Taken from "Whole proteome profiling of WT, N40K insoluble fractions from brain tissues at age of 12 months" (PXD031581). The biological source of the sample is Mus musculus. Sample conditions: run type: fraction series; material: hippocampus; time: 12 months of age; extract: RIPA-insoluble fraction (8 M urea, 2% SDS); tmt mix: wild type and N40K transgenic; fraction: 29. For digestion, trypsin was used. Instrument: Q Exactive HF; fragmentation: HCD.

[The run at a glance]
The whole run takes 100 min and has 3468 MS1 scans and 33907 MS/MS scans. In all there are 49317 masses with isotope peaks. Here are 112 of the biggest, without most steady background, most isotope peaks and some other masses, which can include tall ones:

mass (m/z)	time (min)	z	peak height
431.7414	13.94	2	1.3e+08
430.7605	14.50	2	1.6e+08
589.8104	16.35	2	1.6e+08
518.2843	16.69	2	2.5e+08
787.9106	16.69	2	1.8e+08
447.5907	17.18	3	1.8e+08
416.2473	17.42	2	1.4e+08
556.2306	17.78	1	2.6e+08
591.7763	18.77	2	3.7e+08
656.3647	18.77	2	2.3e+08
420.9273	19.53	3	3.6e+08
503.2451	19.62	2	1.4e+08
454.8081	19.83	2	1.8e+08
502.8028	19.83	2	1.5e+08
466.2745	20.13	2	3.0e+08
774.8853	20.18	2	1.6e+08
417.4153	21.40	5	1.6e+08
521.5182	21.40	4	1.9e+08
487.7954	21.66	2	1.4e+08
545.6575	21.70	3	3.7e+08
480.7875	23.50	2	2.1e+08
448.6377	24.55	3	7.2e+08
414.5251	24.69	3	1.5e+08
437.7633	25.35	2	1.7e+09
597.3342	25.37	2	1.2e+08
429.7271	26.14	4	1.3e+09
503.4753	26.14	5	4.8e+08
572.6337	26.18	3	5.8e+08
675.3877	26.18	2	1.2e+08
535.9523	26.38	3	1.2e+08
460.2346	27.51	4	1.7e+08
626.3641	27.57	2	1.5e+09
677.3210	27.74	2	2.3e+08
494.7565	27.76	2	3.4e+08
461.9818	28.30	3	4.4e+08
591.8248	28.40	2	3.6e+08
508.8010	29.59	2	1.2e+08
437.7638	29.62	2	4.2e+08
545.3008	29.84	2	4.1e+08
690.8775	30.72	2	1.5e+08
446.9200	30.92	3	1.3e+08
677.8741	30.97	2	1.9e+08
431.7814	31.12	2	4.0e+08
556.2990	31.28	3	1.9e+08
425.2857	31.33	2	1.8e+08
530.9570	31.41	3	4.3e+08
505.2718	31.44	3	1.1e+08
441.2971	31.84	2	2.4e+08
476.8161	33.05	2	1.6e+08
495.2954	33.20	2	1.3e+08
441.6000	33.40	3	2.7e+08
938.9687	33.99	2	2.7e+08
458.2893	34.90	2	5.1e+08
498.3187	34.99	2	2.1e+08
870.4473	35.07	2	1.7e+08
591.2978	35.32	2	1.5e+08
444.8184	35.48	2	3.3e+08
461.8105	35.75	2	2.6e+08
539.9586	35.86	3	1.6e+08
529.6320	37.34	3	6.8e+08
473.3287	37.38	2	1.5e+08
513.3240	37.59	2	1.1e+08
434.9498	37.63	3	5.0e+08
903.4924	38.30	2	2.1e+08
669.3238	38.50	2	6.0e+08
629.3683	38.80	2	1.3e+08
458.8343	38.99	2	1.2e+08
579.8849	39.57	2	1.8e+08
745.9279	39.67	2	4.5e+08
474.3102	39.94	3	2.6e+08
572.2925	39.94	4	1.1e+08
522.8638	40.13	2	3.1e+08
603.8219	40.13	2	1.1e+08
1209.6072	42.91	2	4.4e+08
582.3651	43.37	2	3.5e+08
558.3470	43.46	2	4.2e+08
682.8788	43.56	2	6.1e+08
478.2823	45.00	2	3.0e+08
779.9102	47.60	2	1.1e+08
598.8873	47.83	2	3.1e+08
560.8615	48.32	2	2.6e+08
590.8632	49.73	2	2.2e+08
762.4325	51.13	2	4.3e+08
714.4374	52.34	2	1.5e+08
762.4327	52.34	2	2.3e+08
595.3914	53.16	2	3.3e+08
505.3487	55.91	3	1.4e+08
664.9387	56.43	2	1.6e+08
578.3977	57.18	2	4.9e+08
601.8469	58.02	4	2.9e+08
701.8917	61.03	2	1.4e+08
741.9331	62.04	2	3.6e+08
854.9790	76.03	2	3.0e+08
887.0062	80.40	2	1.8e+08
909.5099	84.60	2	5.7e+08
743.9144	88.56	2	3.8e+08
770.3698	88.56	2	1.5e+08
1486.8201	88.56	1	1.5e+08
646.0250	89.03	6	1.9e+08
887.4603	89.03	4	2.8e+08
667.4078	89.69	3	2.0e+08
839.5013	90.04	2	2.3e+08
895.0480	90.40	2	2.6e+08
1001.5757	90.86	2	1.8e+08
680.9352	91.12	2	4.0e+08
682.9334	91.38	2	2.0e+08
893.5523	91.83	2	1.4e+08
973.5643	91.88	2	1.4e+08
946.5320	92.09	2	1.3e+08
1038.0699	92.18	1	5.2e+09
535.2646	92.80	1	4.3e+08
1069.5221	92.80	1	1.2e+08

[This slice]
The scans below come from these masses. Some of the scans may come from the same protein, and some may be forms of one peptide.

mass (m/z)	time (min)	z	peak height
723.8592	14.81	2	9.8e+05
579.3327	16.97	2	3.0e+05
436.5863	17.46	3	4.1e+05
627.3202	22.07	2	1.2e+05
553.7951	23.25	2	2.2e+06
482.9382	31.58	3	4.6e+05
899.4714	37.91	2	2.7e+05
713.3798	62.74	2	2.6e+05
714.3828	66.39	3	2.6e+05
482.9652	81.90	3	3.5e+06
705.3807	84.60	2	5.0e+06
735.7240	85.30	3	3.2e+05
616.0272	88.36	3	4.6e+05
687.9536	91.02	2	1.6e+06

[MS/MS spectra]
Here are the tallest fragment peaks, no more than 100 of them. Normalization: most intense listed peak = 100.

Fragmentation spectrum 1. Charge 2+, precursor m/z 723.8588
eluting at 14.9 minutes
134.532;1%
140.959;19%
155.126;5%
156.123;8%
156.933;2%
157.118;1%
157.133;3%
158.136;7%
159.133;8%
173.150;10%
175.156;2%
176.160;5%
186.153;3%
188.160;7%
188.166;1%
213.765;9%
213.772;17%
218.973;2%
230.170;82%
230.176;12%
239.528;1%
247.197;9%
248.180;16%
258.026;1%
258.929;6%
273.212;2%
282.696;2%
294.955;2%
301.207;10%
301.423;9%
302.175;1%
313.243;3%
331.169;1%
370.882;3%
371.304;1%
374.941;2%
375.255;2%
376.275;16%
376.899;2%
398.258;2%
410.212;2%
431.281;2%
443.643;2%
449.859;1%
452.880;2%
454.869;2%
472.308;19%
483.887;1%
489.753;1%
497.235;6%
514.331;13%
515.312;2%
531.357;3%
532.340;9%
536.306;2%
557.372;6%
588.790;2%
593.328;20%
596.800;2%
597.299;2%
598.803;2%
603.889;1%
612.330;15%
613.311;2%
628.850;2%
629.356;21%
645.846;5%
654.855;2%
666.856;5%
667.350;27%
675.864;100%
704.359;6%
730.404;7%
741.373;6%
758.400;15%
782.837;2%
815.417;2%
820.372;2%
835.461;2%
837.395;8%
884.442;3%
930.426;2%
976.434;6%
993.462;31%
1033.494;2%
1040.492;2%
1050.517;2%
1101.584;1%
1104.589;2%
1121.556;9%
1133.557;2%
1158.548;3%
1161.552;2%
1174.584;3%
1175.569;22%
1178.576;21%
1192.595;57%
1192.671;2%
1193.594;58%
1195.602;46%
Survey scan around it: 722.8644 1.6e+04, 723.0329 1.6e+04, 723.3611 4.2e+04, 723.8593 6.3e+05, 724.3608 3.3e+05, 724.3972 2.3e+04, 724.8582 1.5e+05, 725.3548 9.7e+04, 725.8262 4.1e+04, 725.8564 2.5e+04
Possible sequences: none found

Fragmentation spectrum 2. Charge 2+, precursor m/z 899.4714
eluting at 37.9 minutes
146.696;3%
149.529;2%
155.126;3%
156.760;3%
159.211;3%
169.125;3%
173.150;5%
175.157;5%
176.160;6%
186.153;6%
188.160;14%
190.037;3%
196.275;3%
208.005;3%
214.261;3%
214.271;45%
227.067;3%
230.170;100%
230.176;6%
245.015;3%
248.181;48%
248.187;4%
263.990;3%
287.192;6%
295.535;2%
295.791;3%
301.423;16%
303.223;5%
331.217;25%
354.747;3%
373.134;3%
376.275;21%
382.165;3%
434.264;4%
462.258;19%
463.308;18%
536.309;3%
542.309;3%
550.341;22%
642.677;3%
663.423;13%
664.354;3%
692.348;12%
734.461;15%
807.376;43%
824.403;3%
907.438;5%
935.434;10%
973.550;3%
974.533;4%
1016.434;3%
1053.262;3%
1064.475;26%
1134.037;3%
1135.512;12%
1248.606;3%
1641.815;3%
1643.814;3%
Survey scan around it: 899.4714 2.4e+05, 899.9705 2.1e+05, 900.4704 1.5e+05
Possible sequences:
#1 [TMT6plex]-TMTEDQEALSSK[TMT6plex] (secure)
From: GRIP and coiled-coil domain-containing protein 2 (Gcc2, Q8CHG3)
Peak annotations:
230.170  cleaved tag
303.223  a1
331.217  b1
373.134  internal-EDQ
376.275  y1
434.264  a2
462.258  b2
463.308  y2
550.341  y3
663.423  y4
664.354  a4
692.348  b4
734.461  y5
807.376  b5
907.438  a6
935.434  b6
973.550  y7-18
974.533  y7-17
1064.475  b7
1135.512  b8
1248.606  b9

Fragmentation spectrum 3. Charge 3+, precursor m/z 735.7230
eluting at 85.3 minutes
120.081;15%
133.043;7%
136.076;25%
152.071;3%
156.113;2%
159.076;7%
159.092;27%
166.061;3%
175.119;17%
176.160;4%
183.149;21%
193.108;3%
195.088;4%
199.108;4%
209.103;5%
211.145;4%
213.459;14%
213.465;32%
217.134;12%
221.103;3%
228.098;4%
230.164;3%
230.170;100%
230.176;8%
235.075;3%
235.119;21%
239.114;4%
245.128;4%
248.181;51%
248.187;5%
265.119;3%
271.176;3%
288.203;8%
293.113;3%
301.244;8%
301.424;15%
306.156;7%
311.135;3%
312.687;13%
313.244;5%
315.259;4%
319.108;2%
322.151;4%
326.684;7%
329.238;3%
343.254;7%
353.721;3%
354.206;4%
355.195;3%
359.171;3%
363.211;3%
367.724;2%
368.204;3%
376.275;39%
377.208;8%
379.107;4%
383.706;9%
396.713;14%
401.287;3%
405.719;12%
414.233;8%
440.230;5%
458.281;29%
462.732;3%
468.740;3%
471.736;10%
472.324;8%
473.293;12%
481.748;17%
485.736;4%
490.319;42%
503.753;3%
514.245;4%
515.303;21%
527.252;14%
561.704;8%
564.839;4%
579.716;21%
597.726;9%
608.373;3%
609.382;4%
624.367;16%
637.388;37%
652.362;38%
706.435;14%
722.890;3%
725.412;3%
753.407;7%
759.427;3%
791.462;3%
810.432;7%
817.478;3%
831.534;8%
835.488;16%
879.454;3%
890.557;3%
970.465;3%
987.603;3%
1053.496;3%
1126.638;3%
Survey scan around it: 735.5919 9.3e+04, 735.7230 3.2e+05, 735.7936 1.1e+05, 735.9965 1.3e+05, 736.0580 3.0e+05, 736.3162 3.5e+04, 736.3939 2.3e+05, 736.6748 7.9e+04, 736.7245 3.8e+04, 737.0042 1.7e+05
Possible sequences:
#1 [TMT6plex]-LDGHTGC[Carbamidomethyl]TLWTPFNK[TMT6plex] (secure)
From: TBC1 domain family member 9B (Tbc1d9b, Q5SVR0)
Peak annotations:
120.081  immonium F
133.043  immonium C(cam)
159.092  immonium W
230.170  cleaved tag
315.259  a1
319.108  internal-TGC[Carbamidomethyl]
326.684  b4(2+)
343.254  b1
359.171  internal-PFN
367.724  y4(2+)
368.204  b5-18(2+)
376.275  y1
377.208  b5(2+)
396.713  b6-18(2+)
405.719  b6(2+)
458.281  b2
473.293  y2-17
485.736  b7(2+)
490.319  y2
515.303  b3
527.252  b8-18(2+)
624.367  a4
637.388  y3
652.362  b4
725.412  a5
753.407  b5
810.432  b6
817.478  y5-18
835.488  y5
970.465  b7
1053.496  b8-18

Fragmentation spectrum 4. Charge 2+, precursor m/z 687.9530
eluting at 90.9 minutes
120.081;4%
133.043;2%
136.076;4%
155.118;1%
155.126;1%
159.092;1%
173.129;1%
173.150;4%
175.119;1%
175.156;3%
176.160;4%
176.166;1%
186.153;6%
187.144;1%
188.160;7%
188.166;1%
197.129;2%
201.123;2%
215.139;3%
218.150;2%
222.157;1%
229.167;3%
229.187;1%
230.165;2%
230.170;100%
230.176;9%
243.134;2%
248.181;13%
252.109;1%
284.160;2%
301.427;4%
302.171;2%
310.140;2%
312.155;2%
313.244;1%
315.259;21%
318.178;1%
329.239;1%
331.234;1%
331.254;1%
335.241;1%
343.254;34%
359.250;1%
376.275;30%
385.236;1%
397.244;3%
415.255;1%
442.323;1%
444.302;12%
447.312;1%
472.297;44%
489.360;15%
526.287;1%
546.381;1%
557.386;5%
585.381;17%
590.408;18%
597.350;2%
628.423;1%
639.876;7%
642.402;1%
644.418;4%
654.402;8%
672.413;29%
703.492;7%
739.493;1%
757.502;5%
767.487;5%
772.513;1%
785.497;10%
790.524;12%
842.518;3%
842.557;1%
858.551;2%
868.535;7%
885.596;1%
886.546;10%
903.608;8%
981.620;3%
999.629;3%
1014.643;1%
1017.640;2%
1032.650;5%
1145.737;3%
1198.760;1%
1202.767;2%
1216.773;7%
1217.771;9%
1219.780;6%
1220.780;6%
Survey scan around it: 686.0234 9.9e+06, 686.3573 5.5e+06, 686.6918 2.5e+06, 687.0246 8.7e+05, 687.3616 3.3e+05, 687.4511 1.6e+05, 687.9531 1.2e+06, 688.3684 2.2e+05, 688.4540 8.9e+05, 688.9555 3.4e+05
Possible sequences:
#1 [TMT6plex]-LELSLTLK[TMT6plex] (secure)
From: Autophagy-related protein 2 homolog B (Atg2b, Q80XK6)
Peak annotations:
173.129  internal-LS-28
187.144  internal-LT-28
197.129  internal-LT-18
201.123  internal-LS
215.139  internal-LT
230.170  cleaved tag
243.134  internal-EL
284.160  internal-SLT-18
302.171  internal-SLT
315.259  a1
343.254  b1
359.250  y1-17
376.275  y1
415.255  internal-LSLT
444.302  a2
472.297  b2
489.360  y2
557.386  a3
585.381  b3
590.408  y3
644.418  a4
654.402  b4-18
672.413  b4
703.492  y4
757.502  a5
767.487  b5-18
772.513  y5-18
785.497  b5
790.524  y5
858.551  a6
868.535  b6-18
885.596  y6-18
886.546  b6
903.608  y6
981.620  b7-18
999.629  b7
1014.643  y7-18
1032.650  y7

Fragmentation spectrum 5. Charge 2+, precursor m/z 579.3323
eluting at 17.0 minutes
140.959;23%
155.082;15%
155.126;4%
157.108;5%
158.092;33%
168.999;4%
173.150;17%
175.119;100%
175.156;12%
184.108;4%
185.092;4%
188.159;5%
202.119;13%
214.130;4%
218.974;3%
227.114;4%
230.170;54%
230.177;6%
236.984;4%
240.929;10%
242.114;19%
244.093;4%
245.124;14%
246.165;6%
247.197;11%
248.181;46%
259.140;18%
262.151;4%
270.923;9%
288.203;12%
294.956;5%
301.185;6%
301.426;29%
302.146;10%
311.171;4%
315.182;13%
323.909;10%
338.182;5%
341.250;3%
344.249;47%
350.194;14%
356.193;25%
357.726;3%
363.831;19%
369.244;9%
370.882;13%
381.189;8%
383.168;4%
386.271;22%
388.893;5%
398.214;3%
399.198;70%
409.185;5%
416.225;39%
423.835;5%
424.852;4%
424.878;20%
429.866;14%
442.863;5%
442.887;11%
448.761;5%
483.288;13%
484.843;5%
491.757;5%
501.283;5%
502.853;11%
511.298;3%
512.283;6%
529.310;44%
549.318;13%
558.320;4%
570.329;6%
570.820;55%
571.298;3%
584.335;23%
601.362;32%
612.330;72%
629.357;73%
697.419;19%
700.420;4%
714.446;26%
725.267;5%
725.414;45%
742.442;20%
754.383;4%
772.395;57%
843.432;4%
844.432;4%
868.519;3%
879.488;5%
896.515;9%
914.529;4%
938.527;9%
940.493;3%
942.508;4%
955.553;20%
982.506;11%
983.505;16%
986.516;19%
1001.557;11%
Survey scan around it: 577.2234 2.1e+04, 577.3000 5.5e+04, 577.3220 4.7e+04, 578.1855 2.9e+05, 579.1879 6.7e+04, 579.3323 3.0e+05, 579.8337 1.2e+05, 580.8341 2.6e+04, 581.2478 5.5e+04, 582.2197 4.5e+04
Possible sequences:
#1 [TMT6plex]-RGGELPGSR (secure)
From: PHD finger protein 24 (Phf24, Q80TL4)
Peak annotations:
155.082  internal-PG
157.108  y1-18
158.092  y1-17
175.119  y1
230.170  cleaved tag
242.114  internal-PGS
244.093  internal-GGE
245.124  y2-17
262.151  y2
302.146  y3-17
315.182  b4(2+)
386.271  b1
398.214  y4-18
399.198  y4-17
416.225  y4
448.761  b7(2+)
483.288  b3-17
511.298  y5-18
512.283  y5-17
529.310  y5
570.329  prec-18(2+)
570.820  prec-17(2+)
601.362  a4
612.330  b4-17
629.357  b4
714.446  a5
725.414  b5-17
742.442  b5
754.383  y8-18
772.395  y8
868.519  a7
879.488  b7-17
896.515  b7

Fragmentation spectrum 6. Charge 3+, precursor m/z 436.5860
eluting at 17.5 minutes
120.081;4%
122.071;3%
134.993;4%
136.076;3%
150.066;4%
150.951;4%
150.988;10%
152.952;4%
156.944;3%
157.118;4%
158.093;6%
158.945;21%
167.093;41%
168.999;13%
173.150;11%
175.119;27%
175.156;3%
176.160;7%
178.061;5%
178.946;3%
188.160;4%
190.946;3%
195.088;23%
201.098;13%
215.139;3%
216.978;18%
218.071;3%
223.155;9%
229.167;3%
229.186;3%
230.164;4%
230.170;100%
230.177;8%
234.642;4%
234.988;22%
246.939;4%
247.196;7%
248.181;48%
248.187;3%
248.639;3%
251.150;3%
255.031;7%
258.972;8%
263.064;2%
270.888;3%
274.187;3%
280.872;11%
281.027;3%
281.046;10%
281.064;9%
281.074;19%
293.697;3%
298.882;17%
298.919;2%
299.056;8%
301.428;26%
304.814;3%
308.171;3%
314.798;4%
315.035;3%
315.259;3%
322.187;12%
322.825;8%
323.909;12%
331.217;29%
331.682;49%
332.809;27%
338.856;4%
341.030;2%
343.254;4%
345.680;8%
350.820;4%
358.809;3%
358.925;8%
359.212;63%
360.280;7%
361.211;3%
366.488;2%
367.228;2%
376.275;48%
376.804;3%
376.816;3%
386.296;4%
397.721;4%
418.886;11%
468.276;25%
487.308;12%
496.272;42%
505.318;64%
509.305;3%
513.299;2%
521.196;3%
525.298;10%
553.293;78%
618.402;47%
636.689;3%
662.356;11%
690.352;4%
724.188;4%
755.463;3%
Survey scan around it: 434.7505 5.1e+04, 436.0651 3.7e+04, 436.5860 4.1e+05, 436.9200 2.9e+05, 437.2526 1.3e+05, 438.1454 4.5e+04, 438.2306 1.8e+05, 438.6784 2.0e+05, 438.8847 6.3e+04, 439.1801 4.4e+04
Possible sequences:
#1 [TMT6plex]-EHGHLEK[TMT6plex] (secure)
From: Acetoacetyl-CoA synthetase (Aacs, Q9D2R0)
Peak annotations:
230.170  cleaved tag
248.639  b2(2+)
308.171  internal-GHL
331.217  a1
345.680  b4(2+)
359.212  b1
376.275  y1
468.276  a2
487.308  y2-18
496.272  b2
505.318  y2
525.298  a3
553.293  b3
618.402  y3
662.356  a4
690.352  b4
755.463  y4

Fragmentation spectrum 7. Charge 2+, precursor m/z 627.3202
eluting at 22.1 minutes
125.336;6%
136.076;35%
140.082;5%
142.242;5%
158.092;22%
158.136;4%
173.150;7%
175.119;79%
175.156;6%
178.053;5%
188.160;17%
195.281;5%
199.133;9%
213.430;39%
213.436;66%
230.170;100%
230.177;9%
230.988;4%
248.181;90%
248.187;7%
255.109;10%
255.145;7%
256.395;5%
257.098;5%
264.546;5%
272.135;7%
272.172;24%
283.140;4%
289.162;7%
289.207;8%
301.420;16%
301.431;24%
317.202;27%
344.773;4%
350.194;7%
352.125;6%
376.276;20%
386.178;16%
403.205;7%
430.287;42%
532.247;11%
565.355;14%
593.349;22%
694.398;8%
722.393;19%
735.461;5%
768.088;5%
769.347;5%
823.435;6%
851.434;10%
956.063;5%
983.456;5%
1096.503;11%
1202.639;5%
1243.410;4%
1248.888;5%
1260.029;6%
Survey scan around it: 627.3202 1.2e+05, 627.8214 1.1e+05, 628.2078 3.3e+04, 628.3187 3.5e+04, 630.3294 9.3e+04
Possible sequences:
#1 [TMT6plex]-SLYEENNR (secure)
From: GRIP and coiled-coil domain-containing protein 2 (Gcc2, Q8CHG3)
Peak annotations:
136.076  immonium Y
158.092  y1-17
175.119  y1
230.170  cleaved tag
272.135  y2-17
289.162  y2
289.207  a1
317.202  b1
386.178  y3-17
403.205  y3
430.287  b2
532.247  y4
565.355  a3
593.349  b3
694.398  a4
722.393  b4
823.435  a5
851.434  b5

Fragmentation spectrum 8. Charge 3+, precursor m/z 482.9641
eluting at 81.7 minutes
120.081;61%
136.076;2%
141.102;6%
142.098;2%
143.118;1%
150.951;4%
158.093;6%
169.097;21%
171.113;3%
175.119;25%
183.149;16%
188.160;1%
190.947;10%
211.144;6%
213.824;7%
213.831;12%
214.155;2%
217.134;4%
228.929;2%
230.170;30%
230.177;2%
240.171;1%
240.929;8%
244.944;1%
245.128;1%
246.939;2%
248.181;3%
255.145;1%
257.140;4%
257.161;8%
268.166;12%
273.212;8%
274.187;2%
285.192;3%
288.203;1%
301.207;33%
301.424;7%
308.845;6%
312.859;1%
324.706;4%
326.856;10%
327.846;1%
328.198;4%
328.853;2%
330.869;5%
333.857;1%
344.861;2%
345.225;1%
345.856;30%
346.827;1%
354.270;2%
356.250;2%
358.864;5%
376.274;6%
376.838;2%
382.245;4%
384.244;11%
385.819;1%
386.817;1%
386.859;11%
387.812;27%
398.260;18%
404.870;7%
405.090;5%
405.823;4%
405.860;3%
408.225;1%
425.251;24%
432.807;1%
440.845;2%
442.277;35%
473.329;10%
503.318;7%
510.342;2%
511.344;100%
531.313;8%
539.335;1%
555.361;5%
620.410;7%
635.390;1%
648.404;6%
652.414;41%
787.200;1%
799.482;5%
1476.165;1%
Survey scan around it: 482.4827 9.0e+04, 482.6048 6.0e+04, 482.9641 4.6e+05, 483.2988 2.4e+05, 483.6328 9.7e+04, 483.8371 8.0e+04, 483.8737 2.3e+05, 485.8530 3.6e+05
Possible sequences:
#1 [TMT6plex]-APLHFPIPAVR (secure)
From: Autophagy-related protein 2 homolog B (Atg2b, Q80XK6)
Peak annotations:
120.081  immonium F
141.102  internal-PA-28
143.118  internal-AV-28
158.093  y1-17
169.097  internal-PA
171.113  internal-AV
175.119  y1
183.149  internal-PL-28
211.144  internal-PL
217.134  internal-FP-28
230.170  cleaved tag
245.128  internal-FP
257.161  y2-17
268.166  internal-PAV
273.212  a1
274.187  y2
301.207  b1
324.706  b4(2+)
328.198  y3-17
345.225  y3
398.260  b2
425.251  y4-17
442.277  y4
511.344  b3
555.361  y5
620.410  a4
635.390  y6-17
648.404  b4
652.414  y6
799.482  y7

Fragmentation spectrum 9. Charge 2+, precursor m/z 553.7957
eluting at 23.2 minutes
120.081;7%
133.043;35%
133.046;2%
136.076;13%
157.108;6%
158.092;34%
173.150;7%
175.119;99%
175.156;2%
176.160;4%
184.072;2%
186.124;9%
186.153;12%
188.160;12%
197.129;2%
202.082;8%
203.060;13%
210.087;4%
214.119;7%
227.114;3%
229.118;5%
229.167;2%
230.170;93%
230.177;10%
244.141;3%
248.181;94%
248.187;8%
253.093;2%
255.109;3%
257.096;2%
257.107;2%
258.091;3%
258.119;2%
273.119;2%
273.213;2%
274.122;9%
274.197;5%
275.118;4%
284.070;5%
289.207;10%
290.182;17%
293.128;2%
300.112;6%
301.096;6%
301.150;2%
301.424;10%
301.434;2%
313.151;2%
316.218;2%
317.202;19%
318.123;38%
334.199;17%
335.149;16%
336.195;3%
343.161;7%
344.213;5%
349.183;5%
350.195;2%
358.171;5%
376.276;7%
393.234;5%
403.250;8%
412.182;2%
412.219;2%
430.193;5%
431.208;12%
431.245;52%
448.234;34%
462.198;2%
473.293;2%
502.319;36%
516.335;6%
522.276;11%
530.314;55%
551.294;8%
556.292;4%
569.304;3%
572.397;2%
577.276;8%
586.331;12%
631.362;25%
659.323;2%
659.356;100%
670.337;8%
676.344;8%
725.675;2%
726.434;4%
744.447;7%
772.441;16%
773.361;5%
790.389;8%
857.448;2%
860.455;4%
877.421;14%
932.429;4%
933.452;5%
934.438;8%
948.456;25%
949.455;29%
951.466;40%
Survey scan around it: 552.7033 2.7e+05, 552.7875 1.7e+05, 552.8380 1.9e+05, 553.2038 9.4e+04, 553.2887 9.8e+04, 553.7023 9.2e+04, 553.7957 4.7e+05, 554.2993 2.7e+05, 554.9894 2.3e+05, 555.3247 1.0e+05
Possible sequences:
#1 [TMT6plex]-SNVELC[Carbamidomethyl]R (secure)
From: Tektin-2 (Tekt2, Q922G7)
Peak annotations:
133.043  immonium C(cam)
157.108  y1-18
158.092  y1-17
175.119  y1
186.124  internal-NV-28
214.119  internal-NV
229.118  internal-VE
230.170  cleaved tag
274.122  internal-LC[Carbamidomethyl]
289.207  a1
317.202  b1
318.123  y2-17
335.149  y2
343.161  internal-NVE
403.250  a2
431.208  y3-17
431.245  b2
448.234  y3
502.319  a3
530.314  b3
577.276  y4
631.362  a4
659.323  y5-17
659.356  b4
676.344  y5
744.447  a5
772.441  b5
773.361  y6-17
790.389  y6

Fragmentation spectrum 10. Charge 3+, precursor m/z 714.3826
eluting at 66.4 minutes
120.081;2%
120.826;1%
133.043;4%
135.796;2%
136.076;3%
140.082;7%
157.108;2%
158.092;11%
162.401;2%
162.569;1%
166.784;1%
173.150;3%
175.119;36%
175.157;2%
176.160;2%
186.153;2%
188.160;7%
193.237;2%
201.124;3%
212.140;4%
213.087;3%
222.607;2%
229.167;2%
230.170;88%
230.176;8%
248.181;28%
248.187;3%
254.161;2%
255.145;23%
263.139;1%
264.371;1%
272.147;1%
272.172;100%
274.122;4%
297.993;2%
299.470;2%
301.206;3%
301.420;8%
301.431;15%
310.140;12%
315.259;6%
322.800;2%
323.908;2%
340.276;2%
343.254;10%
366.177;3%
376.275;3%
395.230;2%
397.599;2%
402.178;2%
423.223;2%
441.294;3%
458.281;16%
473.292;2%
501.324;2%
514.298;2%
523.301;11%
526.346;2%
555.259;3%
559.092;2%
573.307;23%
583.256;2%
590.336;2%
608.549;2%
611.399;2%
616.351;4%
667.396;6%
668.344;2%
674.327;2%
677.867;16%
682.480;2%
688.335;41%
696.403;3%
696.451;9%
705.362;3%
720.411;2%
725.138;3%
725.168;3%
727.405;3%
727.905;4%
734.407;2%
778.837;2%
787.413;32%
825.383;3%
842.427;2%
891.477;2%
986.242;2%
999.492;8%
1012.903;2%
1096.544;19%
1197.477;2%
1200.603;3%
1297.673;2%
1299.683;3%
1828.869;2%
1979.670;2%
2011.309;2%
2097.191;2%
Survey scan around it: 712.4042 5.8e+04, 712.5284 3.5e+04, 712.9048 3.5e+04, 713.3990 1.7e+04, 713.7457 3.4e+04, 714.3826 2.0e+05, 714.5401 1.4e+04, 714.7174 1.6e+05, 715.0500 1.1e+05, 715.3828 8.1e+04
Possible sequences:
#1 [TMT6plex]-LDDDK[TMT6plex]PPDIC[Carbamidomethyl]LEPR (secure)
From: PHD finger protein 24 (Phf24, Q80TL4)
Peak annotations:
133.043  immonium C(cam)
157.108  y1-18
158.092  y1-17
175.119  y1
213.087  internal-PD
230.170  cleaved tag
254.161  y2-18
255.145  y2-17
272.172  y2
274.122  internal-IC[Carbamidomethyl]
310.140  internal-PPD
315.259  a1
343.254  b1
423.223  internal-PPDI
458.281  b2
473.292  internal-DK[TMT6plex]
514.298  y4
523.301  b5(2+)
573.307  b3
583.256  internal-PPDIC[Carbamidomethyl]
667.396  internal-DK[TMT6plex]PP
674.327  y5
677.867  b8(2+)
688.335  b4
727.405  y10(2+)
727.905  y10(2+) iso1
734.407  b9(2+)
787.413  y6
842.427  y12(2+)
999.492  y8
1096.544  y9

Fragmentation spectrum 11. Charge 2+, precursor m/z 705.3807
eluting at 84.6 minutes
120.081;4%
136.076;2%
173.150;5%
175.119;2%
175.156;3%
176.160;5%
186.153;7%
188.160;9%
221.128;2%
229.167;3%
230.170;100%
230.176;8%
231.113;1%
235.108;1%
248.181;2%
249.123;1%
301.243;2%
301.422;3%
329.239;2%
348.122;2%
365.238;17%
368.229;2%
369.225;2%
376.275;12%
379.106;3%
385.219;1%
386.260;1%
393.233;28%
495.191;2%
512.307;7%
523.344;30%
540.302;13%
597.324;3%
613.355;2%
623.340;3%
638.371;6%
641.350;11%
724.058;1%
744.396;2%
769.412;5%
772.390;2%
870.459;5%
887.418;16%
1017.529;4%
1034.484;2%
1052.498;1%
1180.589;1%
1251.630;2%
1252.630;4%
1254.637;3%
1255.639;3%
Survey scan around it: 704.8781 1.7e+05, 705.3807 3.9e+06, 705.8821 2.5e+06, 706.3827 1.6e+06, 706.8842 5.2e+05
Possible sequences:
#1 [TMT6plex]-YFTMDFK[TMT6plex] (secure)
From: Pituitary adenylate cyclase-activating polypeptide type I receptor (Adcyap1r1, P70205)
Peak annotations:
120.081  immonium F
136.076  immonium Y
221.128  internal-FT-28
230.170  cleaved tag
231.113  internal-FT-18
249.123  internal-FT
348.122  internal-TMD
365.238  a1
376.275  y1
393.233  b1
495.191  internal-FTMD
512.307  a2
523.344  y2
540.302  b2
613.355  a3
623.340  b3-18
638.371  y3
641.350  b3
744.396  a4
769.412  y4
772.390  b4
870.459  y5
887.418  b5
1017.529  y6
1034.484  b6

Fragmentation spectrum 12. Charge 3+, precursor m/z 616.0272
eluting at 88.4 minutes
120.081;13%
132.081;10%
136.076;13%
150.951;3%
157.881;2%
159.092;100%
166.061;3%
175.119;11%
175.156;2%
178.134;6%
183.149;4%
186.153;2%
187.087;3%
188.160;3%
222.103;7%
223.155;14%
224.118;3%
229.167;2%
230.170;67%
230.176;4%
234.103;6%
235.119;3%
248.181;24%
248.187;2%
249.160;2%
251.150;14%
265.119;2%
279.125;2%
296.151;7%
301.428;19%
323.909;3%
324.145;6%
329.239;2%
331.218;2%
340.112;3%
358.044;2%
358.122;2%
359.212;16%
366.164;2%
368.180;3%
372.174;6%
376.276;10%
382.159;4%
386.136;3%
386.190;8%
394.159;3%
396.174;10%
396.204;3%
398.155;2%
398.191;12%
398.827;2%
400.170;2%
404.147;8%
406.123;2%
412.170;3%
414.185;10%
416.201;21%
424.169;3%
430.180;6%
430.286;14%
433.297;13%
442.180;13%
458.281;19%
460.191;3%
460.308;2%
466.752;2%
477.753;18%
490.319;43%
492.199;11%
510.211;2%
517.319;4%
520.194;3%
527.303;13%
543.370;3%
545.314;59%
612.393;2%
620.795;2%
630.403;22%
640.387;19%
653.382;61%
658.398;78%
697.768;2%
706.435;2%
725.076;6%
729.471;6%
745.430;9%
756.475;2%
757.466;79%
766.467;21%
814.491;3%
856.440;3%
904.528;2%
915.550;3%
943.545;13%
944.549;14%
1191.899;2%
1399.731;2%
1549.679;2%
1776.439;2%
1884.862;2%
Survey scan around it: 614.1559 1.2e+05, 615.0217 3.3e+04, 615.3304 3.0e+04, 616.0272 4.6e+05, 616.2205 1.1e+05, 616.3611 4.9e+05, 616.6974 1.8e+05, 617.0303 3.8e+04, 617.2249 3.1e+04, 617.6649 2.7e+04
Possible sequences:
#1 [TMT6plex]-EVSLVWHLYGGK[TMT6plex] (secure)
From: Autophagy-related protein 2 homolog B (Atg2b, Q80XK6)
Peak annotations:
136.076  immonium Y
159.092  immonium W
223.155  internal-HL-28
230.170  cleaved tag
251.150  internal-HL
296.151  internal-WH-28
324.145  internal-WH
331.218  a1
359.212  b1
376.276  y1
430.286  a2
433.297  y2
458.281  b2
490.319  y3
517.319  a3
527.303  b3-18
545.314  b3
630.403  a4
640.387  b4-18
653.382  y4
658.398  b4
729.471  a5
757.466  b5
766.467  y5
915.550  a6
943.545  b6
944.549  b6 iso1

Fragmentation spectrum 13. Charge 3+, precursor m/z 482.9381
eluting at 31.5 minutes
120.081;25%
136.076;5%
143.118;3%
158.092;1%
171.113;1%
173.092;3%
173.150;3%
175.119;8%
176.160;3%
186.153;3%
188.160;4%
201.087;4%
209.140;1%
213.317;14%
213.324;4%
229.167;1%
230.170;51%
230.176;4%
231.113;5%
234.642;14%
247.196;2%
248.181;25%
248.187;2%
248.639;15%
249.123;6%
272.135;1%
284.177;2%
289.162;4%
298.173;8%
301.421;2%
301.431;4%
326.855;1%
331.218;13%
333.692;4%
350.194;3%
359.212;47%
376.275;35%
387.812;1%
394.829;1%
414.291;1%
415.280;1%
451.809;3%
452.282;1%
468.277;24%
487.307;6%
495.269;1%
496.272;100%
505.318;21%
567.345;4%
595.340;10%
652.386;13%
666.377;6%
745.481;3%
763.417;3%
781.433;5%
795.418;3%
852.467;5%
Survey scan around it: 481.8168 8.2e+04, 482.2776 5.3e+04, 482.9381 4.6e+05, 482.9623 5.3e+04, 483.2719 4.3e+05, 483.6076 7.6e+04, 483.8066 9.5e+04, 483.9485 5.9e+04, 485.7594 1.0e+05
Possible sequences:
#1 [TMT6plex]-EHVAEFEK[TMT6plex] (secure)
From: GRIP and coiled-coil domain-containing protein 2 (Gcc2, Q8CHG3)
Peak annotations:
120.081  immonium F
143.118  internal-VA-28
171.113  internal-VA
173.092  internal-AE-28
201.087  internal-AE
230.170  cleaved tag
248.639  b2(2+)
298.173  b3(2+)
331.218  a1
333.692  b4(2+)
359.212  b1
376.275  y1
468.277  a2
487.307  y2-18
496.272  b2
505.318  y2
567.345  a3
595.340  b3
652.386  y3
666.377  b4
763.417  y4-18
781.433  y4
795.418  b5
852.467  y5

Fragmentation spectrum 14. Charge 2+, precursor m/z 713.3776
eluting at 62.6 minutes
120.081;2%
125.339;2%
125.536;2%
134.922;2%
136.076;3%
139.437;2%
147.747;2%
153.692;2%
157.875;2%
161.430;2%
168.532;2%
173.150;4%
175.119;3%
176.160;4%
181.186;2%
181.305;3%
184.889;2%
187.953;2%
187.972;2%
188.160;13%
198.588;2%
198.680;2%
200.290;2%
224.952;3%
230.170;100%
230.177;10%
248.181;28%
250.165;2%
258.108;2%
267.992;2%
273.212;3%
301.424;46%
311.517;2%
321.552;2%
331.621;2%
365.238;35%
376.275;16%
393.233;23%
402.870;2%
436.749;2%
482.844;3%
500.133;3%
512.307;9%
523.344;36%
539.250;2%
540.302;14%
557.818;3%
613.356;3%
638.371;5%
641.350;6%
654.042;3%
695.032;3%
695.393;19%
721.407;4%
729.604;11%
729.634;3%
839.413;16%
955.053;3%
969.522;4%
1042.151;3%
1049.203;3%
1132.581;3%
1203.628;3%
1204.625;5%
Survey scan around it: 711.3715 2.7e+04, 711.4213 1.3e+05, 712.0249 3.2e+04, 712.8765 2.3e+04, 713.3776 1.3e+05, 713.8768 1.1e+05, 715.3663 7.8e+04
Relative to scan 11, the neutral mass is about 15.99 Da heavier. The peaks in common include that scan's b1, b2, b3, y1, y2 and y3.
Possible sequences:
#1 [TMT6plex]-YFTM[Oxidation]DFK[TMT6plex] (secure)
From: Pituitary adenylate cyclase-activating polypeptide type I receptor (Adcyap1r1, P70205)
Peak annotations:
120.081  immonium F
136.076  immonium Y
230.170  cleaved tag
365.238  a1
376.275  y1
393.233  b1
512.307  a2
523.344  y2
540.302  b2
613.356  a3
638.371  y3
641.350  b3
721.407  y4-64
839.413  b5-64
969.522  y6-64

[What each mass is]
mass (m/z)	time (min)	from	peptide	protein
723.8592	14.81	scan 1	unknown	-
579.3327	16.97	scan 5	[TMT6plex]-RGGELPGSR	Phf24
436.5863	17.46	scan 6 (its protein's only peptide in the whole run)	[TMT6plex]-EHGHLEK[TMT6plex]	Aacs (rests on one peptide)
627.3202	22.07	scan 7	[TMT6plex]-SLYEENNR	Gcc2
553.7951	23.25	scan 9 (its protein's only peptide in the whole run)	[TMT6plex]-SNVELC[Carbamidomethyl]R	Tekt2 (rests on one peptide)
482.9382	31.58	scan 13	[TMT6plex]-EHVAEFEK[TMT6plex]	Gcc2
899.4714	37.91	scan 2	[TMT6plex]-TMTEDQEALSSK[TMT6plex]	Gcc2
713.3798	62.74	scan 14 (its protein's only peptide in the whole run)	[TMT6plex]-YFTM[Oxidation]DFK[TMT6plex]	Adcyap1r1 (rests on one peptide)
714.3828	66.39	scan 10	[TMT6plex]-LDDDK[TMT6plex]PPDIC[Carbamidomethyl]LEPR	Phf24
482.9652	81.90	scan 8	[TMT6plex]-APLHFPIPAVR	Atg2b
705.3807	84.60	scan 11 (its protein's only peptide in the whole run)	[TMT6plex]-YFTMDFK[TMT6plex]	Adcyap1r1 (rests on one peptide)
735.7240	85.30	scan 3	[TMT6plex]-LDGHTGC[Carbamidomethyl]TLWTPFNK[TMT6plex]	Tbc1d9b
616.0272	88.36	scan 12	[TMT6plex]-EVSLVWHLYGGK[TMT6plex]	Atg2b
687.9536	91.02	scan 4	[TMT6plex]-LELSLTLK[TMT6plex]	Atg2b

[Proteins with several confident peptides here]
- Scans 2, 7 and 13: 3 peptides of GRIP and coiled-coil domain-containing protein 2 (Gcc2, Q8CHG3). These scans cover residues 667-678, 681-688 and 713-720 of its 1680 residues.
- Scans 4, 8 and 12: 3 peptides of Autophagy-related protein 2 homolog B (Atg2b, Q80XK6). These scans cover residues 292-299, 1536-1546 and 1551-1562 of its 2075 residues.
- Scans 5 and 10: 2 peptides of PHD finger protein 24 (Phf24, Q80TL4). These scans cover residues 36-44 and 111-124 of its 400 residues.